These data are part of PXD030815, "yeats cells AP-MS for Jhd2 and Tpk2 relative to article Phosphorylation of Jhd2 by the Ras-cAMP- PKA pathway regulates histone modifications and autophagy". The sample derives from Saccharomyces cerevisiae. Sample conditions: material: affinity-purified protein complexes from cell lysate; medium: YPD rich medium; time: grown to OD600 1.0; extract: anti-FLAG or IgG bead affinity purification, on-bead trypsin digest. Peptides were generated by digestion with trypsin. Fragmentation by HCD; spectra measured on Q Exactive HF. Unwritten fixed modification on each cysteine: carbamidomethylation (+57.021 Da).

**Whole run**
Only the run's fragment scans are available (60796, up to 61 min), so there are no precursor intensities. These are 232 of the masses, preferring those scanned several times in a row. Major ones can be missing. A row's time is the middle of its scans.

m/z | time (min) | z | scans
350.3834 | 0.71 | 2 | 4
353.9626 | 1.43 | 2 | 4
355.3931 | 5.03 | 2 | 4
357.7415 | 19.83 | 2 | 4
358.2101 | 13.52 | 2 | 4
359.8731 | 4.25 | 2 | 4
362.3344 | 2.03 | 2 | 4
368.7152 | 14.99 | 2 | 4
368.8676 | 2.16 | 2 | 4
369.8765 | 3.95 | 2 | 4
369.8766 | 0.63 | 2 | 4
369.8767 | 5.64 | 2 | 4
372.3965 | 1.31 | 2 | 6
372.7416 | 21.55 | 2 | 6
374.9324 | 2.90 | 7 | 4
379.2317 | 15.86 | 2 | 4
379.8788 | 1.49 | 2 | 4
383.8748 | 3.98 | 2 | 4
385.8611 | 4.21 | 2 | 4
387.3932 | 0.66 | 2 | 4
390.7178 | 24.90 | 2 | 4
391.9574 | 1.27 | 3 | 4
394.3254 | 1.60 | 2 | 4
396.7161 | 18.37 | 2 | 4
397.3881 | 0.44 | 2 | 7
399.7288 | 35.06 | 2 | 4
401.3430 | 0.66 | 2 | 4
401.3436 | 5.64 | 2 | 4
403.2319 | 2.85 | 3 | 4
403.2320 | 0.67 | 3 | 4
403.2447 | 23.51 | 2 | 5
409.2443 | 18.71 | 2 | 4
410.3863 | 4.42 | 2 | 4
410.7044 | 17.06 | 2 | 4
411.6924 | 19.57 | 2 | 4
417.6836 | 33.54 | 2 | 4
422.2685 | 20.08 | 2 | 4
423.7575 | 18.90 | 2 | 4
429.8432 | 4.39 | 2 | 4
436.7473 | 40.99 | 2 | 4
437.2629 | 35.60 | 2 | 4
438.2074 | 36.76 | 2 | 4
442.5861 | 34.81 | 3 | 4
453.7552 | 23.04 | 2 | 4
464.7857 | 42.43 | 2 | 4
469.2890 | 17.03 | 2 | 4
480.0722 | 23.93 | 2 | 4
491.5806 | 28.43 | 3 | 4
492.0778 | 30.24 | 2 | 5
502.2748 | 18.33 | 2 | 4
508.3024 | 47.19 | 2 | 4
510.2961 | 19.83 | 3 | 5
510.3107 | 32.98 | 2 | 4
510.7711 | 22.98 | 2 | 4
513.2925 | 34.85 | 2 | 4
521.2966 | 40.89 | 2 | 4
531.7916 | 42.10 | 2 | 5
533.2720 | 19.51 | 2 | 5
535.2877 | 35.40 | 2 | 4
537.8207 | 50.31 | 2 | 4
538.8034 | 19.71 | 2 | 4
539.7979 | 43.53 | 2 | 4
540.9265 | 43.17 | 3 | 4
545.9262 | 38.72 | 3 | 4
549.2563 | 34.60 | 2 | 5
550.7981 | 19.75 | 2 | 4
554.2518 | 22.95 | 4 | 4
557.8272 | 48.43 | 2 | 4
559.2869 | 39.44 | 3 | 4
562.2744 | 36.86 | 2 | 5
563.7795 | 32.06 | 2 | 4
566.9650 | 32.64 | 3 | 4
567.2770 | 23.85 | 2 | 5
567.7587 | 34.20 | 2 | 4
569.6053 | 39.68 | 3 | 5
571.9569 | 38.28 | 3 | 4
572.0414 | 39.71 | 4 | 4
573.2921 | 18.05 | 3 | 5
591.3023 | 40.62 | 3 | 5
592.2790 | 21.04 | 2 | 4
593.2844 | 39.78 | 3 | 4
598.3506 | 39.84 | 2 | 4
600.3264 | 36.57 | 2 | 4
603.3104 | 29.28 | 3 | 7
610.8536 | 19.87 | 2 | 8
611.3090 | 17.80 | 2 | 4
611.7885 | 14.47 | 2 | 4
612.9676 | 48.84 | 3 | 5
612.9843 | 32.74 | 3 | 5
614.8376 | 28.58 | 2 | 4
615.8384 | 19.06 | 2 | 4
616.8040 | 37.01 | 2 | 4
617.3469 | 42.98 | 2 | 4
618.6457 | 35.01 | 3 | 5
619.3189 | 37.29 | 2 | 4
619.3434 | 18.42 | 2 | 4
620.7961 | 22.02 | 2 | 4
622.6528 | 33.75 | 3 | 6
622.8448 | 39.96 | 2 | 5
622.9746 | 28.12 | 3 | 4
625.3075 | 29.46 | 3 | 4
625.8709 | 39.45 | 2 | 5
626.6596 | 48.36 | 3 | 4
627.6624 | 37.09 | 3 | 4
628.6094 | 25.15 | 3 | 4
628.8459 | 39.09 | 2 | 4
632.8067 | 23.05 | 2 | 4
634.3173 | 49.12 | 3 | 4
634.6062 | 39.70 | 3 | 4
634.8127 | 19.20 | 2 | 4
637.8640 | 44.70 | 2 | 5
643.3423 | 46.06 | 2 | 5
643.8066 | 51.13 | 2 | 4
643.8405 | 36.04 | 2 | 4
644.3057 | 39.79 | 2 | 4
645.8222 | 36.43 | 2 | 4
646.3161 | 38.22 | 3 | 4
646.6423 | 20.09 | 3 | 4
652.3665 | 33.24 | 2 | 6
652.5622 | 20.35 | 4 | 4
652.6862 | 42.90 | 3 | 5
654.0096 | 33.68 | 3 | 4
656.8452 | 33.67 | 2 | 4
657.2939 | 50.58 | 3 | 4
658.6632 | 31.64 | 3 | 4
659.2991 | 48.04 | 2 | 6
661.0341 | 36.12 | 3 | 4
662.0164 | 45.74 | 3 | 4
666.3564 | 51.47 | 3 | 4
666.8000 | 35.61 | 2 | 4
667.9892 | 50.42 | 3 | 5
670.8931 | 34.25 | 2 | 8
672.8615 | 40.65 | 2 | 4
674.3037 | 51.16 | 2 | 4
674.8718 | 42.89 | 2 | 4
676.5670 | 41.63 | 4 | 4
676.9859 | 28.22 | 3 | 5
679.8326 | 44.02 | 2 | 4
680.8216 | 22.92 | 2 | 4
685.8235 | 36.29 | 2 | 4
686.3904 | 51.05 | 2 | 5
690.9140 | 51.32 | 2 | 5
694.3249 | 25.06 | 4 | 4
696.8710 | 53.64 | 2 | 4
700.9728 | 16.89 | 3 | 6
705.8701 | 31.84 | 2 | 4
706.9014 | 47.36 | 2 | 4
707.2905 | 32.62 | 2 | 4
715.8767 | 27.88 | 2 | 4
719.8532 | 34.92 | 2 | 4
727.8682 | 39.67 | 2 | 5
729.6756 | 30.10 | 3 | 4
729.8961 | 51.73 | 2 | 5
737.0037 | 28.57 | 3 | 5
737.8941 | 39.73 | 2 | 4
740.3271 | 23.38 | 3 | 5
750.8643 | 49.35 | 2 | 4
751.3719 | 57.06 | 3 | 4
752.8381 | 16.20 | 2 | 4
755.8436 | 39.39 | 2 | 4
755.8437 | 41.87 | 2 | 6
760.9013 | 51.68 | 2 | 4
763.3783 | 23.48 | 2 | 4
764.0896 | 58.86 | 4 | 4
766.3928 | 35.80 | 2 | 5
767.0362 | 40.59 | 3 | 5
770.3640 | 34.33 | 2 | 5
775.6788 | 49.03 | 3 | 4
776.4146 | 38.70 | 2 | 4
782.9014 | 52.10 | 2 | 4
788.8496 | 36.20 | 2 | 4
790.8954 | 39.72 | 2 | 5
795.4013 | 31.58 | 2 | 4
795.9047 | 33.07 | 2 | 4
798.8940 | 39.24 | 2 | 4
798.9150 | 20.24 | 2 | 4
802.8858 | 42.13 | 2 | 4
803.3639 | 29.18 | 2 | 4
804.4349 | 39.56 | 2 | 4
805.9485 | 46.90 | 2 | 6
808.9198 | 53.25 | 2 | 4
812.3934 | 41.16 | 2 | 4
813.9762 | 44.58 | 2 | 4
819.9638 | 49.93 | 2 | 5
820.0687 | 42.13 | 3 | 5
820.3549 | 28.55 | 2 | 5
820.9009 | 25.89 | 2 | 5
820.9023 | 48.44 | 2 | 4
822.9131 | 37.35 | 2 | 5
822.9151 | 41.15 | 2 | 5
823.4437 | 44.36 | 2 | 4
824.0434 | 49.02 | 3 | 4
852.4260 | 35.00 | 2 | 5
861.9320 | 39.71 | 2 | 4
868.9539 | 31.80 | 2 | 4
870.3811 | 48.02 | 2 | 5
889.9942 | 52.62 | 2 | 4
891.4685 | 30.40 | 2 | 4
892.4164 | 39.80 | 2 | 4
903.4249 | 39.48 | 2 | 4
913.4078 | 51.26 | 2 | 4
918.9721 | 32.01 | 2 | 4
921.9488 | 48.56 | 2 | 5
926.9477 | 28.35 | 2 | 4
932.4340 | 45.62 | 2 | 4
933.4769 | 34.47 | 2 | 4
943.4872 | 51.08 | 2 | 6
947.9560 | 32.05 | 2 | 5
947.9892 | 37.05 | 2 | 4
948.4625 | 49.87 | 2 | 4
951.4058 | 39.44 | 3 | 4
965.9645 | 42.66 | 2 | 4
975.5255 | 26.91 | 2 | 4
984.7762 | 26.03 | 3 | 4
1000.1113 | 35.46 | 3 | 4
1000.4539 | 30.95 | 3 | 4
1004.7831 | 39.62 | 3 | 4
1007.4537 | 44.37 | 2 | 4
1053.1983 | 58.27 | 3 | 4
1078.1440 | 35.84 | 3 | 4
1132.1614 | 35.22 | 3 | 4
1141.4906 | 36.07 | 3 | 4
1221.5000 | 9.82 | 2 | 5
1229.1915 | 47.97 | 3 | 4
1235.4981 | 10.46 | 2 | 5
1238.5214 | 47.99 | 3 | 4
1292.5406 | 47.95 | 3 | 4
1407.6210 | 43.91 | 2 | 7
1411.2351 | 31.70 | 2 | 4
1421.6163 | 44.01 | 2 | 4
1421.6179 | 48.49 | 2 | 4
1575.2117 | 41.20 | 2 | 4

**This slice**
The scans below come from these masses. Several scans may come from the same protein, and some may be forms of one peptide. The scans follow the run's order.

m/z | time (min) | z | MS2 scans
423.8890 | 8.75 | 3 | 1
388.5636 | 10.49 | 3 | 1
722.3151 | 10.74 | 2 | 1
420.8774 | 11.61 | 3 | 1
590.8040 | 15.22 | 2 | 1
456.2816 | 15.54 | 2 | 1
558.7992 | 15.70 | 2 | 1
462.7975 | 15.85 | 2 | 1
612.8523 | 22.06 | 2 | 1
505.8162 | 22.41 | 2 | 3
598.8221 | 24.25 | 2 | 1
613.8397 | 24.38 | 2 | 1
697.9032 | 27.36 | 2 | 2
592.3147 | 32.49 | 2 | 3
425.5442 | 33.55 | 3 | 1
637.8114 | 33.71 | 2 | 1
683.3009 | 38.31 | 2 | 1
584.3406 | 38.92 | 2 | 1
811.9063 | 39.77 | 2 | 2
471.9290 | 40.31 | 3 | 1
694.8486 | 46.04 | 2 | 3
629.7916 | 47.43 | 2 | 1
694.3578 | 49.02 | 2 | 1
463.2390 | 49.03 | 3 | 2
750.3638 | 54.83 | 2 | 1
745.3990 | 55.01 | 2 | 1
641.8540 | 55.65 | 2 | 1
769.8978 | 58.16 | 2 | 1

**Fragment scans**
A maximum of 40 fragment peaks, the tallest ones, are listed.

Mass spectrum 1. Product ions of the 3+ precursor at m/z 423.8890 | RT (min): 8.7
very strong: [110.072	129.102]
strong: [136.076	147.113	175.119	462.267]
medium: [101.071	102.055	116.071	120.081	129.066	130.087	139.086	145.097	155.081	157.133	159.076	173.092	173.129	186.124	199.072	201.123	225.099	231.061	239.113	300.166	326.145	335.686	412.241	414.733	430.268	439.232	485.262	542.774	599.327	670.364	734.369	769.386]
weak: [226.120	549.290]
Best candidate: GKDDALAHSSIR (prob. 0.99)
From: Cysteine desulfurase, mitochondrial (NFS1, P25374)
Fragment matches: {"175.119": "y1", "462.267": "y4", "599.327": "y5", "300.166": "y5(2+)", "670.364": "y6", "335.686": "y6(2+)", "485.262": "y9(2+)", "542.774": "y10(2+)", "186.124": "b2", "110.072": "immonium H"}

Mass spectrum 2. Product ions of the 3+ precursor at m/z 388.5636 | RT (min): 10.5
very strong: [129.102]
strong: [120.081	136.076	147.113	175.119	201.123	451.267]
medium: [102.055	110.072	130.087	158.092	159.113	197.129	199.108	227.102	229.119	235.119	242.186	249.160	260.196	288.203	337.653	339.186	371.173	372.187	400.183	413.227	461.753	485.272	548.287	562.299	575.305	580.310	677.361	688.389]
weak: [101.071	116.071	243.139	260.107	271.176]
Best candidate: IKPHIDEALK (prob. 0.99)
From: Reticulon-like protein 1 (RTN1, Q04947)
Fragment matches: {"147.113": "y1", "260.196": "y2", "575.305": "y5", "688.389": "y6", "413.227": "y7(2+)", "461.753": "y8(2+)", "242.186": "b2", "129.102": "y1-H2O", "130.087": "y1-NH3", "102.055": "immonium E", "110.072": "immonium H"}

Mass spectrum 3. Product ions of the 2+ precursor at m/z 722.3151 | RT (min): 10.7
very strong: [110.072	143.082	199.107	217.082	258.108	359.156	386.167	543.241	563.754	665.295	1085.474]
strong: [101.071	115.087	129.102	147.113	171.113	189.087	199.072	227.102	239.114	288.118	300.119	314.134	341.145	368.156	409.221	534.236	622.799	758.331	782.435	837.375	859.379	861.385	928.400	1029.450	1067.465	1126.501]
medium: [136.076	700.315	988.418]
Best candidate: DTTPTGSDSSSFNK (prob. 0.90)
From: Protein AIR1 (AIR1, P40507)
Fragment matches: {"147.113": "y1", "928.400": "y9", "1029.450": "y10", "1126.501": "y11", "563.754": "y11(2+)", "217.082": "b2", "129.102": "y1-H2O", "199.072": "b2-H2O", "300.119": "b3-H2O", "189.087": "a2"}

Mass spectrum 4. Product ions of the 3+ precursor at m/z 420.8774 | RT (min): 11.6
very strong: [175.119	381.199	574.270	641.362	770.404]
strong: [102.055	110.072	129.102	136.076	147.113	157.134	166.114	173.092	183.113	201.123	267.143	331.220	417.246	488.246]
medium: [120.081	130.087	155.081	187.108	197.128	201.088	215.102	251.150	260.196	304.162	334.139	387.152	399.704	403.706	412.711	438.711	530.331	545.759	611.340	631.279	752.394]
Best candidate: IGDVDIDSDRR (prob. 0.99)
From: Arginine permease CAN1 (CAN1, P04817)
Fragment matches: {"175.119": "y1", "331.220": "y2", "166.114": "y2(2+)", "267.143": "y4(2+)", "381.199": "y6(2+)", "438.711": "y7(2+)", "488.246": "y8(2+)", "545.759": "y9(2+)", "574.270": "y10(2+)", "631.279": "y5-NH3", "387.152": "int GDVD"}

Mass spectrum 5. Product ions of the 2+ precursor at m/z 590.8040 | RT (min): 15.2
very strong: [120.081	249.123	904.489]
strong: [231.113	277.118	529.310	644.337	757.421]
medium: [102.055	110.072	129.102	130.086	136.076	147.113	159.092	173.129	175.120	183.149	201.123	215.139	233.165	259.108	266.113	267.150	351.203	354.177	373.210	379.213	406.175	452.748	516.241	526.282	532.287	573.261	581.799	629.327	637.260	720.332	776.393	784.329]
Best candidate: EFFIDRPEK (prob. 0.99)
From: Tyrosine--tRNA ligase, cytoplasmic (TYS1, P36421)
Fragment matches: {"147.113": "y1", "373.210": "y3", "529.310": "y4", "644.337": "y5", "757.421": "y6", "379.213": "y6(2+)", "904.489": "y7", "452.748": "y7(2+)", "526.282": "y8(2+)", "277.118": "b2", "129.102": "y1-H2O", "130.086": "y1-NH3", "259.108": "b2-H2O", "406.175": "b3-H2O", "102.055": "a1", "249.123": "a2", "581.799": "parent-H2O(2+)", "532.287": "int FIDR", "120.081": "immonium F"}

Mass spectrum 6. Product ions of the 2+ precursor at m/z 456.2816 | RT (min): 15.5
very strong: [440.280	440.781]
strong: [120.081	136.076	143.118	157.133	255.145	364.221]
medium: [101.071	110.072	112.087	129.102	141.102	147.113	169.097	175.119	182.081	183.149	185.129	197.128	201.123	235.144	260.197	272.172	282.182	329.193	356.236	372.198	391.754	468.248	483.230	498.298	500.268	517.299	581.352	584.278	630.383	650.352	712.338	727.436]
Best candidate: IAPIQELK (prob. 0.99)
From: Tyrosine--tRNA ligase, cytoplasmic (TYS1, P36421)
Fragment matches: {"147.113": "y1", "260.197": "y2", "517.299": "y4", "630.383": "y5", "727.436": "y6", "364.221": "y6(2+)", "185.129": "b2", "282.182": "b3", "129.102": "y1-H2O", "500.268": "y4-NH3", "157.133": "a2", "101.071": "immonium Q"}

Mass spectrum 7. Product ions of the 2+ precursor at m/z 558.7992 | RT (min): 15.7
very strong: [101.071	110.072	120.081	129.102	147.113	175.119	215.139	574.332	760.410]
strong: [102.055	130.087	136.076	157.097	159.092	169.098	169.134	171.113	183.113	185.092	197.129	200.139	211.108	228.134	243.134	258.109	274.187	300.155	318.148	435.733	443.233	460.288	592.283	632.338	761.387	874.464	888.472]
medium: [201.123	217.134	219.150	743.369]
Best candidate: EIIESGELAR (prob. 0.90)
From: Uncharacterized protein YPL067C (YPL067C, Q02754)
Fragment matches: {"175.119": "y1", "632.338": "y6", "761.387": "y7", "874.464": "y8", "243.134": "b2", "743.369": "y7-H2O", "102.055": "a1", "215.139": "a2", "300.155": "int GEL"}

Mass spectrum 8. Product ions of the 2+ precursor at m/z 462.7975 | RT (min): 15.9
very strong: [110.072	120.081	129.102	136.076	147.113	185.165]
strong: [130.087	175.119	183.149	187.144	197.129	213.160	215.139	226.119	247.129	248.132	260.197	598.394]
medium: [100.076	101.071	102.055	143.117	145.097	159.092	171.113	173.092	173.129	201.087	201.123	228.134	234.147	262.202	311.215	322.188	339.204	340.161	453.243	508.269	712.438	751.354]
Best candidate: VLNPQIIK (prob. 0.95)
From: Tyrosine--tRNA ligase, cytoplasmic (TYS1, P36421)
Fragment matches: {"147.113": "y1", "260.197": "y2", "598.394": "y5", "712.438": "y6", "213.160": "b2", "129.102": "y1-H2O", "130.087": "y1-NH3", "185.165": "a2", "339.204": "int PQI", "340.161": "int NPQ", "453.243": "int LNPQ", "101.071": "immonium Q"}

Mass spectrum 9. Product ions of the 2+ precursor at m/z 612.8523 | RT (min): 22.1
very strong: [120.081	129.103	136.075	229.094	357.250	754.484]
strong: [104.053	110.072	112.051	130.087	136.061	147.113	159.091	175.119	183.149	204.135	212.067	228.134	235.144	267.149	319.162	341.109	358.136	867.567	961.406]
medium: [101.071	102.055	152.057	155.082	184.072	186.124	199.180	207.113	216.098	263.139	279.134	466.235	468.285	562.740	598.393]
Best candidate: NNEIGVIQPIK (prob. 0.99)
From: Cysteine desulfurase, mitochondrial (NFS1, P25374)
Fragment matches: {"147.113": "y1", "357.250": "y3", "598.393": "y5", "754.484": "y7", "867.567": "y8", "229.094": "b2", "358.136": "b3", "129.103": "y1-H2O", "130.087": "y1-NH3", "468.285": "y4-NH3", "212.067": "b2-NH3", "341.109": "b3-NH3", "101.071": "immonium Q", "102.055": "immonium E"}

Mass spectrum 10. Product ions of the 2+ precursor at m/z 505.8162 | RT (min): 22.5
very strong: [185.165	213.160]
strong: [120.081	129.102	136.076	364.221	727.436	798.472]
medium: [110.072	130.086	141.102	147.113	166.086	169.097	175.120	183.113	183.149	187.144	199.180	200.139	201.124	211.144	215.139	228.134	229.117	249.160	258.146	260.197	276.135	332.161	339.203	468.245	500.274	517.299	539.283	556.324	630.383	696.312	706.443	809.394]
Relative to scan 6, the neutral mass is about 99.07 Da heavier. Recurring here: scan 6's y1, y2, y4, y5, y6 and y6(2+).
Best candidate: VIAPIQELK (prob. 0.99)
From: Tyrosine--tRNA ligase, cytoplasmic (TYS1, P36421)
Fragment matches: {"147.113": "y1", "260.197": "y2", "517.299": "y4", "630.383": "y5", "727.436": "y6", "364.221": "y6(2+)", "798.472": "y7", "213.160": "b2", "129.102": "y1-H2O", "130.086": "y1-NH3", "500.274": "y4-NH3", "185.165": "a2", "141.102": "int AP-CO", "169.097": "int AP", "183.149": "int PI-CO", "211.144": "int PI", "339.203": "int PIQ", "468.245": "int PIQE"}

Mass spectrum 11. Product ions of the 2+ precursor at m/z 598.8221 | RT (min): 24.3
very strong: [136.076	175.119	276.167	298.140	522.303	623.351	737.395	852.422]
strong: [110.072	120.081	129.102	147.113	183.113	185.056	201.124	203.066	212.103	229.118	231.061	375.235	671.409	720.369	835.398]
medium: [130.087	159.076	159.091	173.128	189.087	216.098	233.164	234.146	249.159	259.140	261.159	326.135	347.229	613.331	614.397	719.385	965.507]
Best candidate: NPGAWGPGIISK (prob. 0.90)
From: Arginine permease CAN1 (CAN1, P04817)
Fragment matches: {"147.113": "y1", "234.146": "y2", "347.229": "y3", "671.409": "y7", "212.103": "b2", "129.102": "y1-H2O", "130.087": "y1-NH3", "159.091": "immonium W"}

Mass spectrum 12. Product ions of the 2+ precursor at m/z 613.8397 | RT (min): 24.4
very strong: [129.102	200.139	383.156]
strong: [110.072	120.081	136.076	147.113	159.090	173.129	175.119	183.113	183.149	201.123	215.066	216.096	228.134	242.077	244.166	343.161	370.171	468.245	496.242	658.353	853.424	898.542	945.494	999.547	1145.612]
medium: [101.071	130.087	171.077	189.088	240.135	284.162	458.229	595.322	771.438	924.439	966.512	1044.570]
Best candidate: NIDLLSISSHK (prob. 0.99)
From: Cysteine desulfurase, mitochondrial (NFS1, P25374)
Fragment matches: {"147.113": "y1", "658.353": "y6", "771.438": "y7", "999.547": "y9", "228.134": "b2", "343.161": "b3", "129.102": "y1-H2O", "130.087": "y1-NH3", "200.139": "a2", "110.072": "immonium H"}

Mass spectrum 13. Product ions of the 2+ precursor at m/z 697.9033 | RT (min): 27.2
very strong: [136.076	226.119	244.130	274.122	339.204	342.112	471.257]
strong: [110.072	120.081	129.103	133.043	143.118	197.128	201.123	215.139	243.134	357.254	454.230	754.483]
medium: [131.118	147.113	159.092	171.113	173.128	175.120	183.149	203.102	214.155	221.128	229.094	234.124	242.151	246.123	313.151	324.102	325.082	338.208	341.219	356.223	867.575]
Relative to scan 9, this peptide measures about 170.10 Da heavier. Recurring here: scan 9's y1, y3, y7 and y8.
Best candidate: AVNNEIGVIQPIK (prob. 0.75); else another sequence or form (prob. 0.25)
From: Cysteine desulfurase, mitochondrial (NFS1, P25374), if the peptide is right
Fragment matches: {"147.113": "y1", "357.254": "y3", "754.483": "y7", "867.575": "y8", "171.113": "b2", "129.103": "y1-H2O", "143.118": "a2"}

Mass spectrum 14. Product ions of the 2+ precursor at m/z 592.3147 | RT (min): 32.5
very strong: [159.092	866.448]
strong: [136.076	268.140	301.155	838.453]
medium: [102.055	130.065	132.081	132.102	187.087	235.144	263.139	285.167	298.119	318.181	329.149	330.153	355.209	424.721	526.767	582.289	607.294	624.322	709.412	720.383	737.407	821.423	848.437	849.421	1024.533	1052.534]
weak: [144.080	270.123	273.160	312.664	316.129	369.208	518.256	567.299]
Best candidate: QRPGQGLEWI (prob. 0.99)
Fragment matches: {"132.102": "y1", "318.181": "y2", "285.167": "b2", "567.299": "b5", "624.322": "b6", "312.664": "b6(2+)", "737.407": "b7", "369.208": "b7(2+)", "866.448": "b8", "1052.534": "b9", "526.767": "b9(2+)", "268.140": "b2-NH3", "607.294": "b6-NH3", "720.383": "b7-NH3", "848.437": "b8-H2O", "849.421": "b8-NH3", "424.721": "b8-H2O(2+)", "518.256": "b9-NH3(2+)", "709.412": "a7", "838.453": "a8", "1024.533": "a9", "298.119": "int EW-H2O", "316.129": "int EW", "582.289": "int PGQGLE", "102.055": "immonium E", "159.092": "immonium W"}

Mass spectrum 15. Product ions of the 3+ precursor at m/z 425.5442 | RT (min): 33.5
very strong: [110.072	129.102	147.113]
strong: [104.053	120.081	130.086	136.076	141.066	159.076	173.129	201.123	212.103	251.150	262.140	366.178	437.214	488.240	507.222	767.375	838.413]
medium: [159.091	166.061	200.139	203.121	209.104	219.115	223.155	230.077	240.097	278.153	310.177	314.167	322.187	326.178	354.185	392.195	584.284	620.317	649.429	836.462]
Best candidate: ADLHAFLDNMK (prob. 0.99)
From: Tyrosine--tRNA ligase, cytoplasmic (TYS1, P36421)
Fragment matches: {"147.113": "y1", "278.153": "y2", "392.195": "y3", "507.222": "y4", "767.375": "y6", "838.413": "y7", "488.240": "y8(2+)", "437.214": "b4", "129.102": "y1-H2O", "130.086": "y1-NH3", "159.076": "a2", "209.104": "int HA", "223.155": "int LH-CO", "230.077": "int DN", "251.150": "int LH", "322.187": "int LHA", "366.178": "int DLH", "104.053": "immonium M", "110.072": "immonium H", "120.081": "immonium F"}

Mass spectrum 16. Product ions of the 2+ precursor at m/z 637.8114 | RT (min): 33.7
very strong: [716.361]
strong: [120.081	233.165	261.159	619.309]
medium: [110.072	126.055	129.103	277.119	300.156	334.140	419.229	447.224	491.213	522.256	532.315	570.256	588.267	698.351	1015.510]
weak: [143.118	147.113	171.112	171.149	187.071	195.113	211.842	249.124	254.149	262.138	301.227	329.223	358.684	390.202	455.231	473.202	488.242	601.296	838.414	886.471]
Best candidate: ADLHAFLDNMK (prob. 0.45); else another sequence or form (prob. 0.55)
From: Tyrosine--tRNA ligase, cytoplasmic (TYS1, P36421), if the peptide is right
Fragment matches: {"147.113": "y1", "838.414": "y7", "488.242": "y8(2+)", "187.071": "b2", "300.156": "b3", "129.103": "y1-H2O", "110.072": "immonium H", "120.081": "immonium F"}

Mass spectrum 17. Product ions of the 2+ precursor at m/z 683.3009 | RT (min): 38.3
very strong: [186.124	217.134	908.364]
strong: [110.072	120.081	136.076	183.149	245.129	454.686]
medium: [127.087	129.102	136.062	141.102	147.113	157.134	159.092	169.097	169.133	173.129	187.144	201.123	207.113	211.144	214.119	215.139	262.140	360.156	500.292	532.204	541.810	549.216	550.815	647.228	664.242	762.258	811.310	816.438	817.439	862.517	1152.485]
Best candidate: NVPFPFDGDDDK (prob. 0.99)
From: Protein GTS1 (GTS1, P40956)
Fragment matches: {"147.113": "y1", "262.140": "y2", "549.216": "y5", "664.242": "y6", "811.310": "y7", "908.364": "y8", "454.686": "y8(2+)", "1152.485": "y10", "214.119": "b2", "129.102": "y1-H2O", "186.124": "a2", "217.134": "int PF-CO", "245.129": "int PF", "360.156": "int PFD", "532.204": "int PFDGD", "647.228": "int PFDGDD", "120.081": "immonium F"}

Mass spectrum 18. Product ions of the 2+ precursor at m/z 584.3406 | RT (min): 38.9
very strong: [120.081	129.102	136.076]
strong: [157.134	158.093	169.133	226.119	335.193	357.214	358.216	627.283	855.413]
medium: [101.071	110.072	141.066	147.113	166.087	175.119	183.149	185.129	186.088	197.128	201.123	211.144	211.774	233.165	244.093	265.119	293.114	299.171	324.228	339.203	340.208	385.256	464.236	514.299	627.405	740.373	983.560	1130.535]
Best candidate: AINELLEPIR (prob. 0.99)
From: Tyrosine--tRNA ligase, cytoplasmic (TYS1, P36421)
Fragment matches: {"175.119": "y1", "385.256": "y3", "514.299": "y4", "983.560": "y8", "185.129": "b2", "299.171": "b3", "158.093": "y1-NH3", "157.134": "a2"}

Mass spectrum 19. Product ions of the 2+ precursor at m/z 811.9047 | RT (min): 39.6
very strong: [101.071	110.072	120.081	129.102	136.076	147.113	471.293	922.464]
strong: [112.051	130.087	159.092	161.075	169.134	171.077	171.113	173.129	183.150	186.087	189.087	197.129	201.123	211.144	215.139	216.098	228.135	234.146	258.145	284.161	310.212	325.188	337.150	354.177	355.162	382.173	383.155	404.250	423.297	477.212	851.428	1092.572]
Best candidate: STLNDGIAANFDGISK (prob. 0.90)
From: Ribosome biogenesis protein SLX9 (SLX9, P53251)
Fragment matches: {"147.113": "y1", "234.146": "y2", "404.250": "y4", "851.428": "y8", "922.464": "y9", "1092.572": "y11", "189.087": "b2", "129.102": "y1-H2O", "130.087": "y1-NH3", "171.077": "b2-H2O", "284.161": "b3-H2O", "258.145": "int GIS", "120.081": "immonium F"}

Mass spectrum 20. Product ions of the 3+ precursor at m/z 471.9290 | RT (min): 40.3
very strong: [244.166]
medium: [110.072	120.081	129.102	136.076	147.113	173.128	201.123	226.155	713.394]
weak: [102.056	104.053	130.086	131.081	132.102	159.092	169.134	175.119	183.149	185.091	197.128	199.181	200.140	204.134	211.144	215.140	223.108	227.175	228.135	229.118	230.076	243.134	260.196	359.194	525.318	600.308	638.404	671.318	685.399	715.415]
Best candidate: SLEPSYVLHALGK (prob. 0.80); else another sequence or form (prob. 0.20)
From: Cysteine desulfurase, mitochondrial (NFS1, P25374), if the peptide is right
Fragment matches: {"147.113": "y1", "204.134": "y2", "525.318": "y5", "638.404": "y6", "201.123": "b2", "129.102": "y1-H2O", "130.086": "y1-NH3", "173.128": "a2", "102.056": "immonium E", "110.072": "immonium H", "136.076": "immonium Y"}

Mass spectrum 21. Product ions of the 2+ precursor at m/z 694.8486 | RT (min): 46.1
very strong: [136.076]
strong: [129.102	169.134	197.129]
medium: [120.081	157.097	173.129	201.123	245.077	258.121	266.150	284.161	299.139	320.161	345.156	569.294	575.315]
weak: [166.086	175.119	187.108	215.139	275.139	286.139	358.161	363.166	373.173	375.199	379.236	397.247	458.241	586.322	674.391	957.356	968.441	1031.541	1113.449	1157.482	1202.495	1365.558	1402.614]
Best candidate: EDIDELVSLGGNK (prob. 0.90)
From: Protein GTS1 (GTS1, P40956)
Fragment matches: {"375.199": "y4", "575.315": "y6", "1031.541": "y10", "245.077": "b2", "358.161": "b3", "129.102": "y1-H2O"}

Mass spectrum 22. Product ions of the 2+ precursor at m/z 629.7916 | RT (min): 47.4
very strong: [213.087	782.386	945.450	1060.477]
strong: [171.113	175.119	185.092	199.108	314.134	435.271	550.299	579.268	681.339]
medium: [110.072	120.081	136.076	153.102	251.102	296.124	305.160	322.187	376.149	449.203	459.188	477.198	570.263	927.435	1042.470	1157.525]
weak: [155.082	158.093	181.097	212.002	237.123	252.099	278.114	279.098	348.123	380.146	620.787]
Best candidate: TPDYTMDIFR (prob. 0.99)
From: Tyrosine--tRNA ligase, cytoplasmic (TYS1, P36421)
Fragment matches: {"175.119": "y1", "322.187": "y2", "435.271": "y3", "550.299": "y4", "681.339": "y5", "782.386": "y6", "945.450": "y7", "1060.477": "y8", "1157.525": "y9", "579.268": "y9(2+)", "199.108": "b2", "314.134": "b3", "477.198": "b4", "158.093": "y1-NH3", "305.160": "y2-NH3", "927.435": "y7-H2O", "1042.470": "y8-H2O", "570.263": "y9-H2O(2+)", "181.097": "b2-H2O", "296.124": "b3-H2O", "459.188": "b4-H2O", "171.113": "a2", "449.203": "a4", "620.787": "parent-H2O(2+)", "185.092": "int PD-CO", "213.087": "int PD", "251.102": "int DY-CO", "279.098": "int DY", "348.123": "int TMD", "376.149": "int PDY", "380.146": "int DYT", "120.081": "immonium F", "136.076": "immonium Y"}

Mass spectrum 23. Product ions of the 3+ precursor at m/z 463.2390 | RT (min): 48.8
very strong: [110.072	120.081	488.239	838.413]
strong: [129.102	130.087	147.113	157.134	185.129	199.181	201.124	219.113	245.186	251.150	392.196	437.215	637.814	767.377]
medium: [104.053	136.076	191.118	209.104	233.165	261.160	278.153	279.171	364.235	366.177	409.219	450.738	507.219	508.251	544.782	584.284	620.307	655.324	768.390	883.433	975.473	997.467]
Relative to scan 15, this peptide measures about 113.08 Da heavier. Recurring here: scan 15's y1, y2, y3, y4, y6, y7 and y8(2+).
Best candidate: LADLHAFLDNMK (prob. 0.99)
From: Tyrosine--tRNA ligase, cytoplasmic (TYS1, P36421)
Fragment matches: {"147.113": "y1", "278.153": "y2", "392.196": "y3", "507.219": "y4", "620.307": "y5", "767.377": "y6", "838.413": "y7", "975.473": "y8", "488.239": "y8(2+)", "544.782": "y9(2+)", "637.814": "y11(2+)", "185.129": "b2", "129.102": "y1-H2O", "130.087": "y1-NH3", "157.134": "a2", "191.118": "int AF-CO", "209.104": "int HA", "219.113": "int AF", "233.165": "int FL-CO", "251.150": "int LH", "261.160": "int FL", "366.177": "int DLH", "437.215": "int ADLH", "104.053": "immonium M", "110.072": "immonium H", "120.081": "immonium F"}

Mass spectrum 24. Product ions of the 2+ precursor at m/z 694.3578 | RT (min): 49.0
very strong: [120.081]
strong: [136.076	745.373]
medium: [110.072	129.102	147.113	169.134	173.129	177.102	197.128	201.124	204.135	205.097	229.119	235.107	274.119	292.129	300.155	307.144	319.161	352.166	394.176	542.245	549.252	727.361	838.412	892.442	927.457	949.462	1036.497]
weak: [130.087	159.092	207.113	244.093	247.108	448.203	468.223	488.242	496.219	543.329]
Same neutral mass as scan 23, at another charge and at about the same time. Shared peaks include that scan's y1, y7 and y8(2+).
Best candidate: LADLHAFLDNMK (prob. 0.60); else another sequence or form (prob. 0.40)
From: Tyrosine--tRNA ligase, cytoplasmic (TYS1, P36421), if the peptide is right
Fragment matches: {"147.113": "y1", "838.412": "y7", "488.242": "y8(2+)", "300.155": "b3", "129.102": "y1-H2O", "130.087": "y1-NH3", "110.072": "immonium H", "120.081": "immonium F"}

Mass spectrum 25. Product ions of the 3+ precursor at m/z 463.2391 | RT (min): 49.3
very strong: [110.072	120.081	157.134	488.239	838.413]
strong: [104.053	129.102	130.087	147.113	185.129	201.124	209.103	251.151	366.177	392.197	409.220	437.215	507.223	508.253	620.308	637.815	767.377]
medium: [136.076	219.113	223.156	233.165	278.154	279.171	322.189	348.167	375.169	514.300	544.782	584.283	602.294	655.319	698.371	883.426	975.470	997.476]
The same precursor as scan 23. Recurring here: scan 23's y4, y5, y6, y7, y8, y8(2+), y9(2+) and y11(2+).
Best candidate: LADLHAFLDNMK (prob. 0.99)
From: Tyrosine--tRNA ligase, cytoplasmic (TYS1, P36421)
Fragment matches: {"147.113": "y1", "278.154": "y2", "392.197": "y3", "507.223": "y4", "620.308": "y5", "767.377": "y6", "838.413": "y7", "975.470": "y8", "488.239": "y8(2+)", "544.782": "y9(2+)", "602.294": "y10(2+)", "637.815": "y11(2+)", "185.129": "b2", "129.102": "y1-H2O", "130.087": "y1-NH3", "375.169": "y3-NH3", "157.134": "a2", "209.103": "int HA", "219.113": "int AF", "223.156": "int LH-CO", "251.151": "int LH", "322.189": "int LHA", "366.177": "int DLH", "437.215": "int ADLH", "104.053": "immonium M", "110.072": "immonium H", "120.081": "immonium F"}

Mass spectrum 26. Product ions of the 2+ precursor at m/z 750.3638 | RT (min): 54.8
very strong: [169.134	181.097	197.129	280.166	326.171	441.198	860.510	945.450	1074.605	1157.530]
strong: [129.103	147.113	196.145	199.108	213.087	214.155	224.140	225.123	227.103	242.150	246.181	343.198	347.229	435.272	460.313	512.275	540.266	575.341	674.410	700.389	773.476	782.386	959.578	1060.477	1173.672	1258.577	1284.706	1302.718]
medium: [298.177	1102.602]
Compared with scan 22, the neutral mass is about 241.14 Da heavier. Shared peaks include scan 22's y3, y6, y7, y8 and y9.
Best candidate: QLTPDYTMDIFR (prob. 0.99)
From: Tyrosine--tRNA ligase, cytoplasmic (TYS1, P36421)
Fragment matches: {"435.272": "y3", "782.386": "y6", "945.450": "y7", "1060.477": "y8", "1157.530": "y9", "1258.577": "y10", "242.150": "b2", "343.198": "b3", "224.140": "b2-H2O", "225.123": "b2-NH3", "326.171": "b3-NH3", "214.155": "a2"}

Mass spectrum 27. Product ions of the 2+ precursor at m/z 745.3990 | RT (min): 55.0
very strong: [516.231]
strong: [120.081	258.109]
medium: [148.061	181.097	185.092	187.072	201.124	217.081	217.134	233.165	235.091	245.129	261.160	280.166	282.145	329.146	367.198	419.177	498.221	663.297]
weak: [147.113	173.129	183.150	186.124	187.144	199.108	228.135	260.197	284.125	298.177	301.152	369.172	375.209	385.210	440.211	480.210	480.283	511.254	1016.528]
Best candidate: FLNVDDQGLIDLK (prob. 0.80); else another sequence or form (prob. 0.20)
From: Cysteine desulfurase, mitochondrial (NFS1, P25374), if the peptide is right
Fragment matches: {"147.113": "y1", "260.197": "y2", "1016.528": "y9", "261.160": "b2", "233.165": "a2", "120.081": "immonium F"}

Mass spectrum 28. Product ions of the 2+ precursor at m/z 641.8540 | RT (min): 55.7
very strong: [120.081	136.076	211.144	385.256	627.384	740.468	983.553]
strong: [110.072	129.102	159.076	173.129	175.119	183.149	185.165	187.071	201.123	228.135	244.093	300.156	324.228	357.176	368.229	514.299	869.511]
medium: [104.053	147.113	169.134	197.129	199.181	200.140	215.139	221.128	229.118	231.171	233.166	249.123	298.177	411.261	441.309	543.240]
Relative to scan 18, the neutral mass is about 115.03 Da heavier. Recurring here: that scan's y1, y3, y4 and y8. Moved by the same mass: scan 18's b2 to 300.156 (b3 here).
Best candidate: DAINELLEPIR (prob. 0.99)
From: Tyrosine--tRNA ligase, cytoplasmic (TYS1, P36421)
Fragment matches: {"175.119": "y1", "385.256": "y3", "514.299": "y4", "627.384": "y5", "740.468": "y6", "869.511": "y7", "983.553": "y8", "187.071": "b2", "300.156": "b3", "543.240": "b5", "368.229": "y3-NH3", "159.076": "a2", "183.149": "int PI-CO", "200.140": "int IN-CO", "211.144": "int PI", "228.135": "int IN", "244.093": "int NE", "357.176": "int INE"}

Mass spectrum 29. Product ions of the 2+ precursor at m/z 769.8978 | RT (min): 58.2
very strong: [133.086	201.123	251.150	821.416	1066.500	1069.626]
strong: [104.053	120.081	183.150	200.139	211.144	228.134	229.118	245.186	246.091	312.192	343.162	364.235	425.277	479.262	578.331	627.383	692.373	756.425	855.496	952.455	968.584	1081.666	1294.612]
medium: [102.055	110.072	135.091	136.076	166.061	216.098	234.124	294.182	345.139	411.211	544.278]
Best candidate: IHIDVNEMNIDLL (prob. 0.99)
From: Cysteine desulfurase, mitochondrial (NFS1, P25374)
Fragment matches: {"245.186": "y2", "251.150": "b2", "364.235": "b3", "479.262": "b4", "578.331": "b5", "692.373": "b6", "821.416": "b7", "411.211": "b7(2+)", "952.455": "b8", "1066.500": "b9", "1294.612": "b11", "343.162": "int VNE", "102.055": "immonium E", "104.053": "immonium M", "110.072": "immonium H"}

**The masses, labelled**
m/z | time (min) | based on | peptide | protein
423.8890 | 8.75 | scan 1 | GKDDALAHSSIR | NFS1
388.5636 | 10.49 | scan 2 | IKPHIDEALK | RTN1
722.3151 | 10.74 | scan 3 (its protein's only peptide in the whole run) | DTTPTGSDSSSFNK | AIR1 (rests on one peptide)
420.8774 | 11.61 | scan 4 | IGDVDIDSDRR | CAN1
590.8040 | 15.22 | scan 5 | EFFIDRPEK | TYS1
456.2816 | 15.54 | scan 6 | IAPIQELK | TYS1
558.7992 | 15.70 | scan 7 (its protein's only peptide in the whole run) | EIIESGELAR | YPL067C (rests on one peptide)
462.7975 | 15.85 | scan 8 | VLNPQIIK | TYS1
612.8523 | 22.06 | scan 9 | NNEIGVIQPIK | NFS1
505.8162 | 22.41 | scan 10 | VIAPIQELK | TYS1
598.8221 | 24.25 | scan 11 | NPGAWGPGIISK | CAN1
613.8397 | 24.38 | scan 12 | NIDLLSISSHK | NFS1
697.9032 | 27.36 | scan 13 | AVNNEIGVIQPIK (uncertain) | NFS1, if the peptide is right
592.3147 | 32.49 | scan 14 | QRPGQGLEWI | -
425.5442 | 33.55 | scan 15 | ADLHAFLDNMK | TYS1
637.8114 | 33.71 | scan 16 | ADLHAFLDNMK (only a guess) | TYS1, if the peptide is right
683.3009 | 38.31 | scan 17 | NVPFPFDGDDDK | GTS1
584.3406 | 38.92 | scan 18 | AINELLEPIR | TYS1
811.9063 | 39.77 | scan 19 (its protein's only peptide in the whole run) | STLNDGIAANFDGISK | SLX9 (rests on one peptide)
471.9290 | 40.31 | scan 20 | SLEPSYVLHALGK (uncertain) | NFS1, if the peptide is right
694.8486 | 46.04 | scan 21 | EDIDELVSLGGNK | GTS1
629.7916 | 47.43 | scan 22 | TPDYTMDIFR | TYS1
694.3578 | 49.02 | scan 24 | LADLHAFLDNMK (uncertain) | TYS1, if the peptide is right
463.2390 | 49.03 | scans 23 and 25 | LADLHAFLDNMK | TYS1
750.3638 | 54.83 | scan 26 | QLTPDYTMDIFR | TYS1
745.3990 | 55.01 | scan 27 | FLNVDDQGLIDLK (uncertain) | NFS1, if the peptide is right
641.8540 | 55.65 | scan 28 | DAINELLEPIR | TYS1
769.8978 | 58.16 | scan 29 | IHIDVNEMNIDLL | NFS1

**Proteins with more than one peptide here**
- Scans 1, 9, 12 and 29: 4 peptides of Cysteine desulfurase, mitochondrial (NFS1, P25374). These scans cover residues 247-257, 281-299 and 436-447 of its 497 residues. Scans 13, 20 and 27 may belong here too.
- Scans 4 and 11: 2 peptides of Arginine permease CAN1 (CAN1, P04817). These scans cover residues 265-276 and 556-566 of its 590 residues.
- Scans 5, 6, 8, 10, 15, 18, 22, 23, 25, 26 and 28: 10 peptides of Tyrosine--tRNA ligase, cytoplasmic (TYS1, P36421). These scans cover residues 23-30, 77-88, 128-139, 272-280, 287-295 and 328-338 of its 394 residues. Scans 16 and 24 may belong here too.
- Scans 17 and 21: 2 peptides of Protein GTS1 (GTS1, P40956). These scans cover residues 83-95 and 105-116 of its 396 residues.